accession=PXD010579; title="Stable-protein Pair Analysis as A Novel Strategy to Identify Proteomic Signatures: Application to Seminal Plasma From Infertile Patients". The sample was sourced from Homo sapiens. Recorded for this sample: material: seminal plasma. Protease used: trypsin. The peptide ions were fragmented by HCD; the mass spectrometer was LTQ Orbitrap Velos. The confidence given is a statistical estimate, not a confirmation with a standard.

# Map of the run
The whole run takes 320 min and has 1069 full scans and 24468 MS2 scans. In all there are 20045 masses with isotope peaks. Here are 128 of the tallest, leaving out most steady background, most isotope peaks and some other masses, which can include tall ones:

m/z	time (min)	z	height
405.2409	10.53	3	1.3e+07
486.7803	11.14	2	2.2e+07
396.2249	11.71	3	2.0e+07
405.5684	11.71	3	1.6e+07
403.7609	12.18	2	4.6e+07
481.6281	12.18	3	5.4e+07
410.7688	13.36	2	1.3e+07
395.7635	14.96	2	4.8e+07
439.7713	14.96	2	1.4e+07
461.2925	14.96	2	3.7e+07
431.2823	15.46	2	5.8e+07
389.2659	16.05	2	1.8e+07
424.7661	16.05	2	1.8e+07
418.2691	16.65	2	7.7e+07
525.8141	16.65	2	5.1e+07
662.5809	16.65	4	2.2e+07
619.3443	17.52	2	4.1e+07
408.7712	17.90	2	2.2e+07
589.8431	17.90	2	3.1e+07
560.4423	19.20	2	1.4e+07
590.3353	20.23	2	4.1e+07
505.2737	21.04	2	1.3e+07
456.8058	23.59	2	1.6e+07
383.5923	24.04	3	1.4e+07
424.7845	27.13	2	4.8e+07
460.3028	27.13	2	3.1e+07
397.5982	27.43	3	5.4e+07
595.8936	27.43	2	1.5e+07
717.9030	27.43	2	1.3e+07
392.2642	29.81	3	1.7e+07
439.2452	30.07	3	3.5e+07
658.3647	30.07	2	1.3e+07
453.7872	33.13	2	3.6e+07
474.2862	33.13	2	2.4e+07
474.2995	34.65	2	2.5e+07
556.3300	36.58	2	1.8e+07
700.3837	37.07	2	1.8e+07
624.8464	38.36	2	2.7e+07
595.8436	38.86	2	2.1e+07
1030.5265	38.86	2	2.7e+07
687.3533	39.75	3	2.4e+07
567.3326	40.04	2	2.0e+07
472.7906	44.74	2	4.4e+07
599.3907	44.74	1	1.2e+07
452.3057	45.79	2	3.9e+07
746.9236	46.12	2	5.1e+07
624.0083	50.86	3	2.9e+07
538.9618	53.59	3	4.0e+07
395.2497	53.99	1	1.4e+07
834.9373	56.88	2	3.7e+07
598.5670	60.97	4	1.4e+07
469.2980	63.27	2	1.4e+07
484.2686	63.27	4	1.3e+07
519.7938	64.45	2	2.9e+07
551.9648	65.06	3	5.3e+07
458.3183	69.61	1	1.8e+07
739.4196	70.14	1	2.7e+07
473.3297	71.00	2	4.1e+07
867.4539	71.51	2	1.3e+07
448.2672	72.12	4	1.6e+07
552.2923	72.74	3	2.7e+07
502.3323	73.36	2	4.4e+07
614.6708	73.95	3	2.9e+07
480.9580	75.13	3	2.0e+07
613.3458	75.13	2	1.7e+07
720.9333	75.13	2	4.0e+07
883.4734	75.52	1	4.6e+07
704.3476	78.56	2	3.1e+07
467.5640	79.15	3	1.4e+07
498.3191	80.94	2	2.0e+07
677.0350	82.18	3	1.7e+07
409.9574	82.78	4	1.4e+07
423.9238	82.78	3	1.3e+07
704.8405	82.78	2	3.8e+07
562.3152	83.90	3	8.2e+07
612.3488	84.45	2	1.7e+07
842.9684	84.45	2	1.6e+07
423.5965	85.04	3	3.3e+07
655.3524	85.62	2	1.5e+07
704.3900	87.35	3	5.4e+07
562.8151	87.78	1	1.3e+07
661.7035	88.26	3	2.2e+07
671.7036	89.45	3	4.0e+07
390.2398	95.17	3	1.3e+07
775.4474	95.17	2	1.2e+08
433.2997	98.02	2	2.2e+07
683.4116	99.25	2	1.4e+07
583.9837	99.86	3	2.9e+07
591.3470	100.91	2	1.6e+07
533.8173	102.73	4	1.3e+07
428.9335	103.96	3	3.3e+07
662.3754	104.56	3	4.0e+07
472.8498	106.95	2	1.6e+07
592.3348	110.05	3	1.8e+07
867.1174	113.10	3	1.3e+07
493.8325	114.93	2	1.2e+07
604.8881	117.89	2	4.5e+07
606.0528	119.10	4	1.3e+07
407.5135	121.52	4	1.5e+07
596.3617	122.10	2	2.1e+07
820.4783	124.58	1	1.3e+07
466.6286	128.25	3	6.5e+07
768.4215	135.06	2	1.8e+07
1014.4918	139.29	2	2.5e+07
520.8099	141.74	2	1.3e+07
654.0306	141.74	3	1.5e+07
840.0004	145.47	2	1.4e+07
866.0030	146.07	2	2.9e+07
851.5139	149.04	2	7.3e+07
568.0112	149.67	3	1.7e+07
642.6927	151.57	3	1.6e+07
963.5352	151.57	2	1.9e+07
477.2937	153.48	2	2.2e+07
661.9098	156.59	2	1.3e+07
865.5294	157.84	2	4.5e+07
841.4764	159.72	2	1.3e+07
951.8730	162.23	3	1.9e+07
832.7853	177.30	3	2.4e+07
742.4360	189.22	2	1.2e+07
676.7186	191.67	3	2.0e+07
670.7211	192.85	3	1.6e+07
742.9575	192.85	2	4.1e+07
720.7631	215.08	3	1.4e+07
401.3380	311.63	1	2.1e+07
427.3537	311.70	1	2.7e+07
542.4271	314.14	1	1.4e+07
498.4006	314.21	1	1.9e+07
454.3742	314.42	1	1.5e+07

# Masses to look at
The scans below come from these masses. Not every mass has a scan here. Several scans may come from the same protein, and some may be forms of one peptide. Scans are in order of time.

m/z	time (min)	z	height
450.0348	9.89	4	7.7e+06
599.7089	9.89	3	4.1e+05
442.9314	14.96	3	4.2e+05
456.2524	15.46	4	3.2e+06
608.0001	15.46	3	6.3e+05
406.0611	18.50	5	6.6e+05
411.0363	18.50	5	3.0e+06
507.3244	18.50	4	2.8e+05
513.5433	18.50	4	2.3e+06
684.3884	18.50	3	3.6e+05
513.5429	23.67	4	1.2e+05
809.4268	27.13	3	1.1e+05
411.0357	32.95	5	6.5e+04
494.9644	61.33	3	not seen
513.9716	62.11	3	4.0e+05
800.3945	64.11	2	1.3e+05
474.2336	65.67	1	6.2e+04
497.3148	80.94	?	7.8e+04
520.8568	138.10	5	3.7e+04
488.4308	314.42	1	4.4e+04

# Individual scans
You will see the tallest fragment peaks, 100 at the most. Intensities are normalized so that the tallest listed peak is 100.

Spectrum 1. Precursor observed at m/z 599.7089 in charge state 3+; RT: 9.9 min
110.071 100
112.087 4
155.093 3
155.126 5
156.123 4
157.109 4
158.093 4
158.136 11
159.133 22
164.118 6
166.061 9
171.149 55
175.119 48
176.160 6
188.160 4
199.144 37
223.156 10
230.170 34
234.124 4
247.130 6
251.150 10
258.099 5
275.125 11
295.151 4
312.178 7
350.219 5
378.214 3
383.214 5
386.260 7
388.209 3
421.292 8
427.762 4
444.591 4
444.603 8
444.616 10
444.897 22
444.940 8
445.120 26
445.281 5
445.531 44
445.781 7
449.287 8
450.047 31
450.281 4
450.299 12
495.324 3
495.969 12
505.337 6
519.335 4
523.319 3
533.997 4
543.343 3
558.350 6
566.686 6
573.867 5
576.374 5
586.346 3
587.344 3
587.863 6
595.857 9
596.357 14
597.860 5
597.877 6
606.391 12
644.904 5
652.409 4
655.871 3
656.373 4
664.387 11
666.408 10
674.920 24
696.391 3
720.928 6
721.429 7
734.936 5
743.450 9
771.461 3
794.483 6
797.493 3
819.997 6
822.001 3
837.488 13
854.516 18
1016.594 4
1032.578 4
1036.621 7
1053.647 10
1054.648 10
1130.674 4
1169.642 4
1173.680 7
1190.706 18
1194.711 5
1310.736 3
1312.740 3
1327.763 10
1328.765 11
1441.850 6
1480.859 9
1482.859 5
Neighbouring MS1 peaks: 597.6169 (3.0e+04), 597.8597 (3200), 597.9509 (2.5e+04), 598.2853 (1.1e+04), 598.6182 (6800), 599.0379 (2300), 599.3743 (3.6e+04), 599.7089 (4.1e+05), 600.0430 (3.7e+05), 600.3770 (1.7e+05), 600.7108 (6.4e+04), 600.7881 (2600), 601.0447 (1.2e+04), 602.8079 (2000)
Matches:
* VVIHHK(+229.16)GGK(+229.16)AHR (99%)
Peak annotations: {"imm H": 110.071, "a2": 171.149, "y1": 175.119, "b2": 199.144, "tag ion": 230.170, "y8 2+": 674.920, "y6": 854.516, "y6-NH3": 837.488, "y7 2+": 606.391, "y9 3+": 495.969, "y8-NH3 2+": 666.408, "y9 2+": 743.450, "a4": 421.292, "b4": 449.287, "y2": 312.178, "y11 3+": 566.686, "y7-NH3 2+": 597.877, "a5": 558.350, "internal VIH": 350.219, "y3": 383.214, "y9-NH3 2+": 734.936, "y2-NH3": 295.151, "imm R-NH3": 112.087, "y6 2+": 427.762, "y1-H2O": 157.109, "y1-NH3": 158.093, "internal IHH": 388.209, "b5": 586.346, "y5": 797.493, "internal GGK(+229.16)A": 543.343}

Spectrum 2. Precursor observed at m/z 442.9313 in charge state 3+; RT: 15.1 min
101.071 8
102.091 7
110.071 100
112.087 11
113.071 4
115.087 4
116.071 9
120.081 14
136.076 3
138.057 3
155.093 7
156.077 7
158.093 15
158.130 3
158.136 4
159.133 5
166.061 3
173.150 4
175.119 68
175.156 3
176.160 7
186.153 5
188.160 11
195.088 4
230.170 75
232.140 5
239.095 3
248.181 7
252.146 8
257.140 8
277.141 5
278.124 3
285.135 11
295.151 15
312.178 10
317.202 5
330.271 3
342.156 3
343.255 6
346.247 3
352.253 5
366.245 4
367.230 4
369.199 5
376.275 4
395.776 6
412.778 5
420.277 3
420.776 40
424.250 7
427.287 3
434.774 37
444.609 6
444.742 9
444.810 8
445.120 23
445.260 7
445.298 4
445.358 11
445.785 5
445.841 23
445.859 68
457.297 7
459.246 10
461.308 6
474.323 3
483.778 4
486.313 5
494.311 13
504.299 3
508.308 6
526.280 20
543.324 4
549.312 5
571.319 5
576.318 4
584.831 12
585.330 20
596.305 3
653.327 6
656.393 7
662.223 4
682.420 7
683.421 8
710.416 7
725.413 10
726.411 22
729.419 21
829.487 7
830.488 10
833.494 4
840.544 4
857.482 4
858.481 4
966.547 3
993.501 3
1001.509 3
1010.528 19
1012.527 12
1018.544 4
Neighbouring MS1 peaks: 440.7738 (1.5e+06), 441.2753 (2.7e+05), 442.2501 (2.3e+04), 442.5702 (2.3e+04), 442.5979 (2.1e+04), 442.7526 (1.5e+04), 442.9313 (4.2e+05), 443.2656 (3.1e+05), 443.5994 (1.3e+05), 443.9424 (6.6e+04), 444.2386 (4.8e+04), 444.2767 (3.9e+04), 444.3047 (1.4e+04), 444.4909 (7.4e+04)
Matches:
* (+229.16)-SK(+229.16)GHFHR (99%)
Peak annotations: {"imm H": 110.071, "tag ion": 230.170, "y1": 175.119, "b4 2+": 434.774, "y2-NH3": 295.151, "y1-NH3": 158.093, "imm F": 120.081, "imm R-NH3": 112.087, "y2": 312.178, "y3": 459.246, "b5 2+": 508.308, "y5": 653.327, "b1": 317.202, "b3 2+": 366.245, "y4": 596.305, "internal GHF": 342.156}

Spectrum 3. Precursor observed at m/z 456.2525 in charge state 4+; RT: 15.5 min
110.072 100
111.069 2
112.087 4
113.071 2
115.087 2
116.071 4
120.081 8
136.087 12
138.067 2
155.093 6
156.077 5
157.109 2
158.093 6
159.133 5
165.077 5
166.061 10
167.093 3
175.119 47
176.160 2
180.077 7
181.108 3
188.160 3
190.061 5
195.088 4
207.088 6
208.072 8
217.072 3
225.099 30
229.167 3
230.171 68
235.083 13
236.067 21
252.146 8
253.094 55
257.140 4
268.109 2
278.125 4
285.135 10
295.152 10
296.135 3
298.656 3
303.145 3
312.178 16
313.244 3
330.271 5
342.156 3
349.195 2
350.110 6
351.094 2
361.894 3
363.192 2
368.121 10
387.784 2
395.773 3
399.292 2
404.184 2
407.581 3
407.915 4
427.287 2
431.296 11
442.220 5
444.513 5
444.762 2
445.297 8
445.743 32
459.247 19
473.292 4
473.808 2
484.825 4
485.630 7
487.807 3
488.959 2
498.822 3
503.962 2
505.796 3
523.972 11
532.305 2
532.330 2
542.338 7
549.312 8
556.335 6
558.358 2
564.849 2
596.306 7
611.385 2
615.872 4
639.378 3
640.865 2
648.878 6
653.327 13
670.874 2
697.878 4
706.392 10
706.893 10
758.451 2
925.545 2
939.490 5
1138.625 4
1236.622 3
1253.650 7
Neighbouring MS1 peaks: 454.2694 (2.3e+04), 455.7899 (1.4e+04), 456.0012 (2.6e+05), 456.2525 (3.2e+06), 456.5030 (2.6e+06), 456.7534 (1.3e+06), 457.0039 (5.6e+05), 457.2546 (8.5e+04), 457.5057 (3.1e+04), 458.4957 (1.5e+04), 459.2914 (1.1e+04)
Compared with scan 2, this peptide measures about 495.21 Da heavier. Recurring here: that scan's y1, y2, y3, y4 and y5.
Matches:
* DHDK(+229.16)SK(+229.16)GHFHR (99%)
Peak annotations: {"imm H": 110.072, "tag ion": 230.171, "b2": 253.094, "y1": 175.119, "a2": 225.099, "y3": 459.247, "y2": 312.178, "y5": 653.327, "b2-H2O": 235.083, "y9 3+": 523.972, "b3": 368.121, "internal HF": 285.135, "y2-NH3": 295.152, "internal K(+229.16)S": 445.297, "y7 2+": 549.312, "imm F": 120.081, "y8 3+": 485.630, "y4": 596.306, "b3-H2O": 350.110, "y1-NH3": 158.093, "y3-NH3": 442.220, "imm R-NH3": 112.087, "internal HF-CO": 257.140, "internal DK(+229.16)": 473.292, "internal GH": 195.088, "internal GHF": 342.156, "y4 2+": 298.656, "y6 2+": 505.796, "internal SK(+229.16)GH": 639.378, "internal GH-CO": 167.093, "b4 2+": 363.192, "internal K(+229.16)S-H2O": 427.287, "y1-H2O": 157.109}

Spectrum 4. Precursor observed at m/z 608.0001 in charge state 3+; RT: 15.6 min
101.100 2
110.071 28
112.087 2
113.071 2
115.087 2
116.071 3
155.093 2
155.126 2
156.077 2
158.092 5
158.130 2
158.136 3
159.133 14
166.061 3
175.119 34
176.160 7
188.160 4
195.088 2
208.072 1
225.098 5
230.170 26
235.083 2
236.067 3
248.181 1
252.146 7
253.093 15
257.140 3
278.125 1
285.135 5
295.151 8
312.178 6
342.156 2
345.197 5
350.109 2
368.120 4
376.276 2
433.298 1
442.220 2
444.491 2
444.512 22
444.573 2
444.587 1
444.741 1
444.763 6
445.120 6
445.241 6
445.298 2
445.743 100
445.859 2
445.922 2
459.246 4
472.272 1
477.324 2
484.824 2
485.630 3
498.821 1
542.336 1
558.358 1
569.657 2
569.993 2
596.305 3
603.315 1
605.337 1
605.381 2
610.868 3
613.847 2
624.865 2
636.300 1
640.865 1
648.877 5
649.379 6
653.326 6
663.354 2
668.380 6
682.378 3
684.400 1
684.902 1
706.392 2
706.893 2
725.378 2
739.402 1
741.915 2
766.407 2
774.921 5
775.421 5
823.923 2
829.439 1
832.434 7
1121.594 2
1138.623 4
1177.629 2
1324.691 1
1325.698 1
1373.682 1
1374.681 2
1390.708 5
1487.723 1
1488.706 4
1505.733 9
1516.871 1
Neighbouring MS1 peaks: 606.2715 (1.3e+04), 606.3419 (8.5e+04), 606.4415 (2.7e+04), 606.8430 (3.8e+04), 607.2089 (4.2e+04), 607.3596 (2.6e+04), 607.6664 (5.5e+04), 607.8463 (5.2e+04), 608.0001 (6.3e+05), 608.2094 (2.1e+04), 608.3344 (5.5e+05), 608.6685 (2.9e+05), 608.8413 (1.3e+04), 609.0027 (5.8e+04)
Same neutral mass as scan 3, at another charge and at about the same time. Recurring here: scan 3's b2, b3, y1, y2, y3, y4, y5 and y8 3+.
Matches:
* DHDK(+229.16)SK(+229.16)GHFHR (99%)
Peak annotations: {"y1": 175.119, "imm H": 110.071, "tag ion": 230.170, "b2": 253.093, "y2-NH3": 295.151, "y2": 312.178, "y5": 653.326, "y1-NH3": 158.092, "a2": 225.098, "y3": 459.246, "b3": 368.120, "y4": 596.305, "b8 2+": 682.378, "y8 3+": 485.630, "imm R-NH3": 112.087, "y3-NH3": 442.220, "b3-H2O": 350.109, "internal GHF": 342.156, "b7 2+": 613.847, "y10 3+ M+1": 569.993, "b4": 725.378, "y10 3+": 569.657, "b2-H2O": 235.083, "y5-NH3": 636.300, "b7-NH3 2+": 605.337}

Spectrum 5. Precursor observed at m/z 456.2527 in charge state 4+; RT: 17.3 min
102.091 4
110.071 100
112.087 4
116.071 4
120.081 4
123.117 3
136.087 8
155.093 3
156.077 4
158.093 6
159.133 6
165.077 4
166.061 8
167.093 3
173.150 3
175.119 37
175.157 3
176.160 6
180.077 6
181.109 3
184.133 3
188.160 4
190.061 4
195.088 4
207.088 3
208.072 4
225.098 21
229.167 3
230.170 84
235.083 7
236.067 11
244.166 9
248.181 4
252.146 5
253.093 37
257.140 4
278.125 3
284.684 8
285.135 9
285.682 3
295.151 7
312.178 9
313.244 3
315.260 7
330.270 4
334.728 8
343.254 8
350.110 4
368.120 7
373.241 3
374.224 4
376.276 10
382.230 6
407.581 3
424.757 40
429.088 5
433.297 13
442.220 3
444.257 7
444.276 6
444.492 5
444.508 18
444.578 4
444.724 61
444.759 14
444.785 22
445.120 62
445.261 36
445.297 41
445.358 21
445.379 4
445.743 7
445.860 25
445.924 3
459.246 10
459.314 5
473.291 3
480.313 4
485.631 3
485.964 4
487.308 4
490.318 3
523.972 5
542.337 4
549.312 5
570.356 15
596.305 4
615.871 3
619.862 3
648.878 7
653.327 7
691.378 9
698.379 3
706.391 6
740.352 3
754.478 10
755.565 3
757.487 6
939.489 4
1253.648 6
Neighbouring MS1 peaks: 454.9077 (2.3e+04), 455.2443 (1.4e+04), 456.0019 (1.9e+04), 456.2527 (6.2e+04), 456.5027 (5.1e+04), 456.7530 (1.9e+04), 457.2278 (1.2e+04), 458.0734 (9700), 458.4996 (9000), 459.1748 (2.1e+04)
The same precursor as scan 3, but 2 min later. Shared peaks include that scan's y1, y2, y3, y4, y5, y7 2+, y8 3+ and y9 3+.
Matches:
* DHDK(+229.16)SK(+229.16)GHFHR (99%)
Peak annotations: {"imm H": 110.071, "tag ion": 230.170, "y1": 175.119, "b2": 253.093, "a2": 225.098, "y3": 459.246, "y2": 312.178, "y2-NH3": 295.151, "b2-H2O": 235.083, "y5": 653.327, "b3": 368.120, "y1-NH3": 158.093, "y9 3+": 523.972, "y7 2+": 549.312, "imm F": 120.081, "imm R-NH3": 112.087, "b3-H2O": 350.110, "y4": 596.305, "y8 3+ M+1": 485.964, "y3-NH3": 442.220, "y8 3+": 485.631}

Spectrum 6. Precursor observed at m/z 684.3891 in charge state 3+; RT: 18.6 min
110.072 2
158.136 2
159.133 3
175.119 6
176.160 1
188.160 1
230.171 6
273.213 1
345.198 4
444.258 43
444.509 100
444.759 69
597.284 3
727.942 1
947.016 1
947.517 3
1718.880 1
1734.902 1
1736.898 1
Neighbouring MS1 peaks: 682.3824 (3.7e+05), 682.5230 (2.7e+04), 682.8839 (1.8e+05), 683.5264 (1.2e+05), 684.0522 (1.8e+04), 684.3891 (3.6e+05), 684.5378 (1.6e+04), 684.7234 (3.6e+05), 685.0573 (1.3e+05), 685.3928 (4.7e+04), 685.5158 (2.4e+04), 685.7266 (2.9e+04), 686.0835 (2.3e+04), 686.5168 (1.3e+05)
Matches:
* (+229.16)-DHDK(+229.16)SK(+229.16)GHFHR (90%)
Peak annotations: {"tag ion": 230.171, "y1": 175.119, "b1": 345.198, "b3": 597.284, "imm H": 110.072, "y8 2+": 727.942}

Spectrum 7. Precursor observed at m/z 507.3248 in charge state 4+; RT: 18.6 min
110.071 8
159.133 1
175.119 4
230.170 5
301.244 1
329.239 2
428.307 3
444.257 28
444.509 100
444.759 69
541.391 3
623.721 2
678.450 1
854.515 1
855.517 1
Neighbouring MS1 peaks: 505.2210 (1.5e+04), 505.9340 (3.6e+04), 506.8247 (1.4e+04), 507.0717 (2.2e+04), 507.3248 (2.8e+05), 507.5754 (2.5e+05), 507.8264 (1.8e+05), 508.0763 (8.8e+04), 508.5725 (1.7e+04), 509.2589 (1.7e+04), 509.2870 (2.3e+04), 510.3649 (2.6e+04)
Relative to scan 1, this peptide measures about 229.17 Da heavier. Recurring here: scan 1's y1 and y6. Moved by the same mass: scan 1's b2 to 428.307, b4 to 678.450.
Matches:
* (+229.16)-VVIHHK(+229.16)GGK(+229.16)AHR (90%)
Peak annotations: {"imm H": 110.071, "tag ion": 230.170, "y1": 175.119, "b2": 428.307, "b3": 541.391, "b1": 329.239, "a1": 301.244, "b4": 678.450, "y6 M+1": 855.517, "y6": 854.515}

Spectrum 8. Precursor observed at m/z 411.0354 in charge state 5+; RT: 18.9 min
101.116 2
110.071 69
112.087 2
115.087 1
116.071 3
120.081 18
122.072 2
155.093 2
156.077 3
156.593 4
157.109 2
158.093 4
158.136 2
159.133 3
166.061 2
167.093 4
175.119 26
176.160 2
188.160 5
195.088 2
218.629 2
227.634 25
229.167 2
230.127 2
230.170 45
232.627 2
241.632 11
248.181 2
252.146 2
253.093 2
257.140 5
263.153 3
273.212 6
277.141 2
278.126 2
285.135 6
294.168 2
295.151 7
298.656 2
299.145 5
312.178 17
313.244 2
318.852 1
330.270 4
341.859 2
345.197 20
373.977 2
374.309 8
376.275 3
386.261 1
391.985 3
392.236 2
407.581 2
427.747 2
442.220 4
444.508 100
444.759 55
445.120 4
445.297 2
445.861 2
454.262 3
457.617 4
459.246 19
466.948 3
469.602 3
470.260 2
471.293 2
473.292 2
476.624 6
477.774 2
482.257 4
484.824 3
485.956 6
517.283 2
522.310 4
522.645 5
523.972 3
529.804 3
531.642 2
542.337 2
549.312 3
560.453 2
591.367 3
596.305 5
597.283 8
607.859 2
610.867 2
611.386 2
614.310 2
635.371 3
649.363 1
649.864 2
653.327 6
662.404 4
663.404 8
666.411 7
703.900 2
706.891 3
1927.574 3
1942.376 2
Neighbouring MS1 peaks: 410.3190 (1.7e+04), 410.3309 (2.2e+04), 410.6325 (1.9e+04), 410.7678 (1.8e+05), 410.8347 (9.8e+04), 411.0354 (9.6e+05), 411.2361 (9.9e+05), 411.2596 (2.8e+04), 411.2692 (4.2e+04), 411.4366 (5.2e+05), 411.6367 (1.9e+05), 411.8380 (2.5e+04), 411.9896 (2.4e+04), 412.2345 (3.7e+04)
The same neutral mass as scan 6, at another charge and at about the same time. Shared peaks include scan 6's b1, b3 and y1.
Matches:
* (+229.16)-DHDK(+229.16)SK(+229.16)GHFHR (99%)
Peak annotations: {"imm H": 110.071, "tag ion": 230.170, "y1": 175.119, "b1": 345.197, "y3": 459.246, "imm F": 120.081, "y2": 312.178, "b2 2+": 241.632, "b3": 597.283, "y2-NH3": 295.151, "b7 3+": 485.956, "y5": 653.327, "y4": 596.305, "b3 2+": 299.145, "y1-NH3": 158.093, "y2 2+": 156.593, "b2": 482.257, "y3-NH3": 442.220, "y9 3+": 523.972, "y7 2+": 549.312, "a2": 454.262, "b6 3+": 466.948, "y4 2+": 298.656, "b4 2+": 477.774, "y2-H2O": 294.168, "b8 3+": 531.642, "imm R-NH3": 112.087, "y3 2+": 230.127, "y1-H2O": 157.109, "b2-H2O 2+": 232.627, "b4 3+": 318.852}

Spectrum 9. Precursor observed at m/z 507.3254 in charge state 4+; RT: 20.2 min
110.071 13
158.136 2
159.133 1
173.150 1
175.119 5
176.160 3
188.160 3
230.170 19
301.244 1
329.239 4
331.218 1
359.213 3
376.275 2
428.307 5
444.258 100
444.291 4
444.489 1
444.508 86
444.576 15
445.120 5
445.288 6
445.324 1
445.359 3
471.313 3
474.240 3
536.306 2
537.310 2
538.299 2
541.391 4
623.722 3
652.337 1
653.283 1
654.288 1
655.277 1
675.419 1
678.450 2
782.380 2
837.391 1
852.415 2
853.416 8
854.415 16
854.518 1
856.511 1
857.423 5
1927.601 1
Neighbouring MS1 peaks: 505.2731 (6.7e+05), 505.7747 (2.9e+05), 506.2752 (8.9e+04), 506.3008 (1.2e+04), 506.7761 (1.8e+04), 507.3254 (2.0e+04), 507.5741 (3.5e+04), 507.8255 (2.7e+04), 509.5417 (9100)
The same precursor as scan 7, but 2 min later. The peaks in common include that scan's b1, b2, b3, b4, y1 and y6.
Matches:
* (+229.16)-VVIHHK(+229.16)GGK(+229.16)AHR (90%)
Peak annotations: {"tag ion": 230.170, "imm H": 110.071, "b2": 428.307, "y1": 175.119, "b3": 541.391, "b1": 329.239, "b4": 678.450, "a1": 301.244, "y6": 854.518}

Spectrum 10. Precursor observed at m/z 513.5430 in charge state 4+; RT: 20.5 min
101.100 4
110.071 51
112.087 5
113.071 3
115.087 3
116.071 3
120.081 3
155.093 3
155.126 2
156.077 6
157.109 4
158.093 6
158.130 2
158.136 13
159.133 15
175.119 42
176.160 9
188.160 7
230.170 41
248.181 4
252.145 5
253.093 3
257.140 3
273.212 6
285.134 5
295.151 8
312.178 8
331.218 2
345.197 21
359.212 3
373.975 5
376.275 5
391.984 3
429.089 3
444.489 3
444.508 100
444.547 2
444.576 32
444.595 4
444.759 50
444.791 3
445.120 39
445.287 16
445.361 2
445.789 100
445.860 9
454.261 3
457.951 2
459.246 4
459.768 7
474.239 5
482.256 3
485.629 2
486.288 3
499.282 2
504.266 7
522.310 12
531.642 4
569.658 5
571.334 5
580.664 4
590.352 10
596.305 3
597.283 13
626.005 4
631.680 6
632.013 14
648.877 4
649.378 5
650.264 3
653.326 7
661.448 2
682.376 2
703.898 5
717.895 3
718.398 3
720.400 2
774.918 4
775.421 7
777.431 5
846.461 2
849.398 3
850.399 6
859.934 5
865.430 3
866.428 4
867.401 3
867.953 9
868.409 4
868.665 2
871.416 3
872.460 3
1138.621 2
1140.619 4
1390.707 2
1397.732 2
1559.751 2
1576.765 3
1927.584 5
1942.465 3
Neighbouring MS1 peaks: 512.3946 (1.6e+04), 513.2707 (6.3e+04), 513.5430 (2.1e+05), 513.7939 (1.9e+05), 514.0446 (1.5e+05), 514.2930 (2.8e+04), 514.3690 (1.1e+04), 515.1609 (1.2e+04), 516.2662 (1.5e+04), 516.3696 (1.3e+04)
The same neutral mass as scan 8, at another charge, but 2 min later. Shared peaks include scan 8's b2, b3, b8 3+, y1, y2, y3, y4 and y5.
Matches:
* (+229.16)-DHDK(+229.16)SK(+229.16)GHFHR (99%)
Peak annotations: {"imm H": 110.071, "y1": 175.119, "tag ion": 230.170, "b1": 345.197, "b3": 597.283, "y2-NH3": 295.151, "y2": 312.178, "y5": 653.326, "y1-NH3": 158.093, "imm R-NH3": 112.087, "y10 3+": 569.658, "y3": 459.246, "b8 3+": 531.642, "y1-H2O": 157.109, "b9 3+": 580.664, "y4": 596.305, "b2": 482.256, "a2": 454.261, "imm F": 120.081, "y8 3+": 485.629}

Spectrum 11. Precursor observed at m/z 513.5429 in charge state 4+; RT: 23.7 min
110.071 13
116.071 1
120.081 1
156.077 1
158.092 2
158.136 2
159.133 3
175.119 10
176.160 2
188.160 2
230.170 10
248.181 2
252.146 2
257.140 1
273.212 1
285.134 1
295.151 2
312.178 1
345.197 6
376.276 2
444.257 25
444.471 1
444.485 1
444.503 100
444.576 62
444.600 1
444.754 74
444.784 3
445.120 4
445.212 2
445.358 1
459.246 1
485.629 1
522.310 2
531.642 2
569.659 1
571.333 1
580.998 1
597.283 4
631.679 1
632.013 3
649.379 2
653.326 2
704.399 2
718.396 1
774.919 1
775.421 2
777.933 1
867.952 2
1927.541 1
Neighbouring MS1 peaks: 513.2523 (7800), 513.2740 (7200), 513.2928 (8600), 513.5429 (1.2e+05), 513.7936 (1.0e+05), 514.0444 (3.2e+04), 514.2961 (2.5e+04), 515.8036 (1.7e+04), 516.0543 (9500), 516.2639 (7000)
Same precursor as scan 10, but 3 min later. Recurring here: that scan's b3, b8 3+, y1, y2, y3, y5, y8 3+ and y10 3+.
Matches:
* (+229.16)-DHDK(+229.16)SK(+229.16)GHFHR (90%)
Peak annotations: {"imm H": 110.071, "tag ion": 230.170, "y1": 175.119, "b1": 345.197, "b3": 597.283, "y1-NH3": 158.092, "y2-NH3": 295.151, "b8 3+": 531.642, "y5": 653.326, "y10 3+": 569.659, "y3": 459.246, "y8 3+": 485.629, "y2": 312.178, "imm F": 120.081}

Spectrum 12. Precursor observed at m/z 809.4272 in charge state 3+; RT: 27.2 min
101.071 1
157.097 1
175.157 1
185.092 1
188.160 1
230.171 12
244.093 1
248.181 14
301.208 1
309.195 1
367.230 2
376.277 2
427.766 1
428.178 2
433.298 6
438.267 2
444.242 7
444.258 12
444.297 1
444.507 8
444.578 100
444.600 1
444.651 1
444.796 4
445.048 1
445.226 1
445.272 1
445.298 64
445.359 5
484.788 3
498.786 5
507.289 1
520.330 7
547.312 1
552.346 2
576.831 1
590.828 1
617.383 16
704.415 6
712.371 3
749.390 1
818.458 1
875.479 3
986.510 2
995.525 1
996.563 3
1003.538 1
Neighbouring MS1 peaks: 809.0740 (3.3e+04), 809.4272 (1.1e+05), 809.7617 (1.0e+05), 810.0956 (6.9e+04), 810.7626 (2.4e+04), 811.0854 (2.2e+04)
Matches:
* (+229.16)-AHRGTQNPSQDQGNSPSGK(+229.16) picked at isotope +2 (65%)
* (+229.16)-AHRGTQN(+0.98)PSQDQGNSPSGK(+229.16) picked at isotope +1 (15%)
* (+229.16)-AHRGTQ(+0.98)NPSQDQGNSPSGK(+229.16) picked at isotope +1 (5%)
Peak annotations (first sequence): {"y4": 617.383, "tag ion": 230.171, "y3": 520.330, "y2": 433.298, "y5": 704.415, "y7": 875.479, "y1": 376.277, "b2": 438.267, "y8-NH3": 986.510, "y6": 818.458, "imm Q": 101.071, "y8": 1003.538, "b1": 301.208, "y4 2+": 309.195}

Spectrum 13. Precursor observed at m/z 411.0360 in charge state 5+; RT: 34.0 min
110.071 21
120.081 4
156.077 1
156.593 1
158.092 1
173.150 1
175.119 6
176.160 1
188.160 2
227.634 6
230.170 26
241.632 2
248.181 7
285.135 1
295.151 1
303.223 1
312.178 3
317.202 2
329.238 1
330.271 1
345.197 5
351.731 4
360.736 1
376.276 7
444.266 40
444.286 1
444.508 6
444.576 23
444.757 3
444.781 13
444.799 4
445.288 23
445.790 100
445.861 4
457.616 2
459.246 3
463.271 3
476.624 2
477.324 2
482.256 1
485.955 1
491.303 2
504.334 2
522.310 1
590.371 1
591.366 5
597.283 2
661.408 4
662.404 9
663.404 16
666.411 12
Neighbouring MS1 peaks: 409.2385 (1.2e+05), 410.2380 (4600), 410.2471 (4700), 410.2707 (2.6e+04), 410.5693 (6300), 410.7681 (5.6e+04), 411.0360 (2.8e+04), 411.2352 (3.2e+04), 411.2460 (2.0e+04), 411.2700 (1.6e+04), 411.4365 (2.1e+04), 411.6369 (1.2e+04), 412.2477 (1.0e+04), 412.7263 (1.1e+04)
Same neutral mass as scan 10, at another charge, but 13 min later. Shared peaks include that scan's b1, b2, b3, y1, y2 and y3.
Matches:
* (+229.16)-DHDK(+229.16)SK(+229.16)GHFHR (90%)
Peak annotations: {"tag ion": 230.170, "imm H": 110.071, "y1": 175.119, "b1": 345.197, "imm F": 120.081, "y2": 312.178, "y3": 459.246, "b2 2+": 241.632, "a1": 317.202, "b3": 597.283, "b2": 482.256, "y2-NH3": 295.151, "b7 3+": 485.955, "y1-NH3": 158.092, "y2 2+": 156.593}

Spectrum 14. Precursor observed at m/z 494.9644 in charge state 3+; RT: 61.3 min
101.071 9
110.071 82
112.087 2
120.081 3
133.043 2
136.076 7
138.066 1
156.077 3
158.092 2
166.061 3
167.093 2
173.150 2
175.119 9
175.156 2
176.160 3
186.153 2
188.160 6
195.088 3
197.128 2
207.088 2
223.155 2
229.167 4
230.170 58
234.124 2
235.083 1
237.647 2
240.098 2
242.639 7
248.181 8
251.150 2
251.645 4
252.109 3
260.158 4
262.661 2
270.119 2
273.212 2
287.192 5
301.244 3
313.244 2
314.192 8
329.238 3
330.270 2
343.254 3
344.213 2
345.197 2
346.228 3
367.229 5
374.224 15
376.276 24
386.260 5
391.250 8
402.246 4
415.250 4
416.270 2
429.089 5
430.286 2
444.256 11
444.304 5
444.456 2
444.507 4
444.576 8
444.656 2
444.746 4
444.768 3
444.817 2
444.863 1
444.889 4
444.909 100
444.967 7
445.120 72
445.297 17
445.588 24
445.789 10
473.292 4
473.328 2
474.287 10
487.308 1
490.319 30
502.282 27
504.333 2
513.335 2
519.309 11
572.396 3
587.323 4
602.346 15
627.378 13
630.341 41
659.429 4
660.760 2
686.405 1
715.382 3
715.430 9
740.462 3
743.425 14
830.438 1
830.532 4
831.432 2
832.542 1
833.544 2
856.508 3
Matches:
* (+229.16)-GSQQLLHNK(+229.16) (99%)
Peak annotations: {"imm H": 110.071, "tag ion": 230.170, "b4": 630.341, "y2": 490.319, "b3": 502.282, "y1": 376.276, "a4": 602.346, "b2": 374.224, "b5": 743.425, "y3": 627.378, "a3": 474.287, "a5": 715.430, "imm Q": 101.071, "y3 2+": 314.192, "b1": 287.192, "y2-NH3": 473.292, "y4": 740.462, "a2": 346.228, "b6": 856.508}

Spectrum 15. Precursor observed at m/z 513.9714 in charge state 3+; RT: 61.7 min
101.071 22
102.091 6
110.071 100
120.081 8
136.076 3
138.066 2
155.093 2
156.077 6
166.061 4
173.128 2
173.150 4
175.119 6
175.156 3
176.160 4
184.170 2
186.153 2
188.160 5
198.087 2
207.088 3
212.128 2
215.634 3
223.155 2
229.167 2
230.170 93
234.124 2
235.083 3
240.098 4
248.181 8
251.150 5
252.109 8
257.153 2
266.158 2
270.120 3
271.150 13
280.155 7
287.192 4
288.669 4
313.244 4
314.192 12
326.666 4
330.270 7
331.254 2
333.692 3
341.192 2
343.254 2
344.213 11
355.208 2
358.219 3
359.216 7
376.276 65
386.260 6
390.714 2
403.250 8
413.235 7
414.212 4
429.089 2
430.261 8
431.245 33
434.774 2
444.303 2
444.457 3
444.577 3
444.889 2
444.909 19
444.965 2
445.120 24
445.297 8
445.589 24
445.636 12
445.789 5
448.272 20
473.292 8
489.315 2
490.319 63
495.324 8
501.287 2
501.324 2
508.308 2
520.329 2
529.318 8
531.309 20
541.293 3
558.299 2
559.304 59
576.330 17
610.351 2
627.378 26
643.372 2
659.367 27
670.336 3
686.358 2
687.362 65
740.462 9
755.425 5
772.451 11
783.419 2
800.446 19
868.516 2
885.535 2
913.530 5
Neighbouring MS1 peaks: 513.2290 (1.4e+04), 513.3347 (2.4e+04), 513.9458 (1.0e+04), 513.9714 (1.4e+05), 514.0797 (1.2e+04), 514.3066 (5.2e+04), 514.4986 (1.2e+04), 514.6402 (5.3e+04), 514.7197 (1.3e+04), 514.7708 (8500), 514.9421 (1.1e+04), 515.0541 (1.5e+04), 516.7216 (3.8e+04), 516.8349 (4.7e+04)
Compared with scan 14, this peptide measures about 57.02 Da heavier. The peaks in common include scan 14's b1, y1, y2, y3, y3 2+ and y4. Moved by the same mass: that scan's b2 to 431.245 (b3 here), b3 to 559.304 (b4 here), b4 to 687.362 (b5 here), b5 to 800.446 (b6 here), b6 to 913.530 (b7 here).
Matches:
* (+229.16)-GGSQQLLHNK(+229.16) (99%)
Peak annotations: {"imm H": 110.071, "tag ion": 230.170, "y1": 376.276, "b5": 687.362, "y2": 490.319, "b4": 559.304, "b3": 431.245, "a5": 659.367, "y3": 627.378, "imm Q": 101.071, "a4": 531.309, "b6": 800.446, "y3 2+": 314.192, "a6": 772.451, "b2": 344.213, "y4": 740.462, "a3": 403.250, "y2-NH3": 473.292, "internal HN": 252.109, "b3-H2O": 413.235, "b7": 913.530, "internal LH": 251.150, "b1": 287.192, "b4-H2O": 541.293, "b5-NH3": 670.336, "internal LH-CO": 223.155, "y3-NH3": 610.351, "a7": 885.535, "b6-NH3": 783.419}

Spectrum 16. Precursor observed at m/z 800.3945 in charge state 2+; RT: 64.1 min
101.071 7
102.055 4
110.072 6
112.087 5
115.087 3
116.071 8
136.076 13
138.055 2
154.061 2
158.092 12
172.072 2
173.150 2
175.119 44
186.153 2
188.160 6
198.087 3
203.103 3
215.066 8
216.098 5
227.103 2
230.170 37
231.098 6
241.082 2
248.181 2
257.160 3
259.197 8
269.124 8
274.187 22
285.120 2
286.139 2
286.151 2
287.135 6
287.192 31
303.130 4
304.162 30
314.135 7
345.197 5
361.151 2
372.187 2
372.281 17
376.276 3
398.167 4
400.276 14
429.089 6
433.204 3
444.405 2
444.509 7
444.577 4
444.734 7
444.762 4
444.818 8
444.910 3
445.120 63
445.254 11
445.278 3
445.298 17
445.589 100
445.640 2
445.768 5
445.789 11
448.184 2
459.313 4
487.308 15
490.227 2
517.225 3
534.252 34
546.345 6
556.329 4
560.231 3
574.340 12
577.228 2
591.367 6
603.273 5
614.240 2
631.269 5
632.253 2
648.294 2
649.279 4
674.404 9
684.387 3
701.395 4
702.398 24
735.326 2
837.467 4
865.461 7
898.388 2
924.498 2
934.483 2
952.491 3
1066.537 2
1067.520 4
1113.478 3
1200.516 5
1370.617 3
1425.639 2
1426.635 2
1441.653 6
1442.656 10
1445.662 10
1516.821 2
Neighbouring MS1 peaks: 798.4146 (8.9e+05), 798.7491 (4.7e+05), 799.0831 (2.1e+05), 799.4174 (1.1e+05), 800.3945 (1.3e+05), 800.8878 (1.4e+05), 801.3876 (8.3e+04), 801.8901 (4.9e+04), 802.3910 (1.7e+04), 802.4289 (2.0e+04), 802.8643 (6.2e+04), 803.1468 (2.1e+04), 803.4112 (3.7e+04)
Matches:
* (+229.16)-GISSQYSNTEER (99%)
Peak annotations: {"y1": 175.119, "tag ion": 230.170, "y4": 534.252, "b1": 287.192, "y2": 304.162, "b5": 702.398, "a2": 372.281, "b3": 487.308, "b2": 400.276, "imm Y": 136.076, "b4": 574.340, "y1-NH3": 158.092, "a5": 674.404, "a1": 259.197, "b6": 865.461, "imm Q": 101.071, "y2-NH3": 287.135, "a4": 546.345, "y10": 1200.516, "imm R-NH3": 112.087, "y5-NH3": 631.269, "a6": 837.467, "b4-H2O": 556.329, "imm E": 102.055, "internal SSQ": 303.130, "a3": 459.313, "y3": 433.204, "b7": 952.491, "y4-NH3": 517.225, "b5-H2O": 684.387, "y9": 1113.478, "a7": 924.498, "internal SSQ-H2O": 285.120, "b8": 1066.537, "y2-H2O": 286.151, "y6": 735.326, "y7": 898.388, "y5": 648.294, "b7-H2O": 934.483}

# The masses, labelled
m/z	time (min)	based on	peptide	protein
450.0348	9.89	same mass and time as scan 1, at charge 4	VVIHHK(+229.16)GGK(+229.16)AHR	SEMG1
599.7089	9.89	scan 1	VVIHHK(+229.16)GGK(+229.16)AHR	SEMG1
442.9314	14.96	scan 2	(+229.16)-SK(+229.16)GHFHR	SEMG1
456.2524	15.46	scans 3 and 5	DHDK(+229.16)SK(+229.16)GHFHR	SEMG1
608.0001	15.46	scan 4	DHDK(+229.16)SK(+229.16)GHFHR	SEMG1
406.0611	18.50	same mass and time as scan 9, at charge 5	(+229.16)-VVIHHK(+229.16)GGK(+229.16)AHR	SEMG1
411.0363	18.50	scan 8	(+229.16)-DHDK(+229.16)SK(+229.16)GHFHR	SEMG1
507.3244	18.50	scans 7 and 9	(+229.16)-VVIHHK(+229.16)GGK(+229.16)AHR	SEMG1
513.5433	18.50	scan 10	(+229.16)-DHDK(+229.16)SK(+229.16)GHFHR	SEMG1
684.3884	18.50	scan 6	(+229.16)-DHDK(+229.16)SK(+229.16)GHFHR	SEMG1
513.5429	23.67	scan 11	(+229.16)-DHDK(+229.16)SK(+229.16)GHFHR	SEMG1
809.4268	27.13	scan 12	(+229.16)-AHRGTQNPSQDQGNSPSGK(+229.16) picked at isotope +2 (uncertain)	SEMG1
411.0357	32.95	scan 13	(+229.16)-DHDK(+229.16)SK(+229.16)GHFHR	SEMG1
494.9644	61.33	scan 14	(+229.16)-GSQQLLHNK(+229.16)	SEMG1
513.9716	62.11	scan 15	(+229.16)-GGSQQLLHNK(+229.16)	SEMG1
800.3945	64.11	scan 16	(+229.16)-GISSQYSNTEER	SEMG1
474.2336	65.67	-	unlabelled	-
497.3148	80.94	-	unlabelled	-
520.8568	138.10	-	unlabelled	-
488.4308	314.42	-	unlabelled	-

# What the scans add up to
- Scans 1, 2, 3, 4, 5, 6, 7, 8, 9, 10, 11, 12, 13, 14, 15 and 16: 7 peptides of Semenogelin-1 (SEMG1, P04279). These scans cover residues 101-110 and 115-165 of its 462 residues.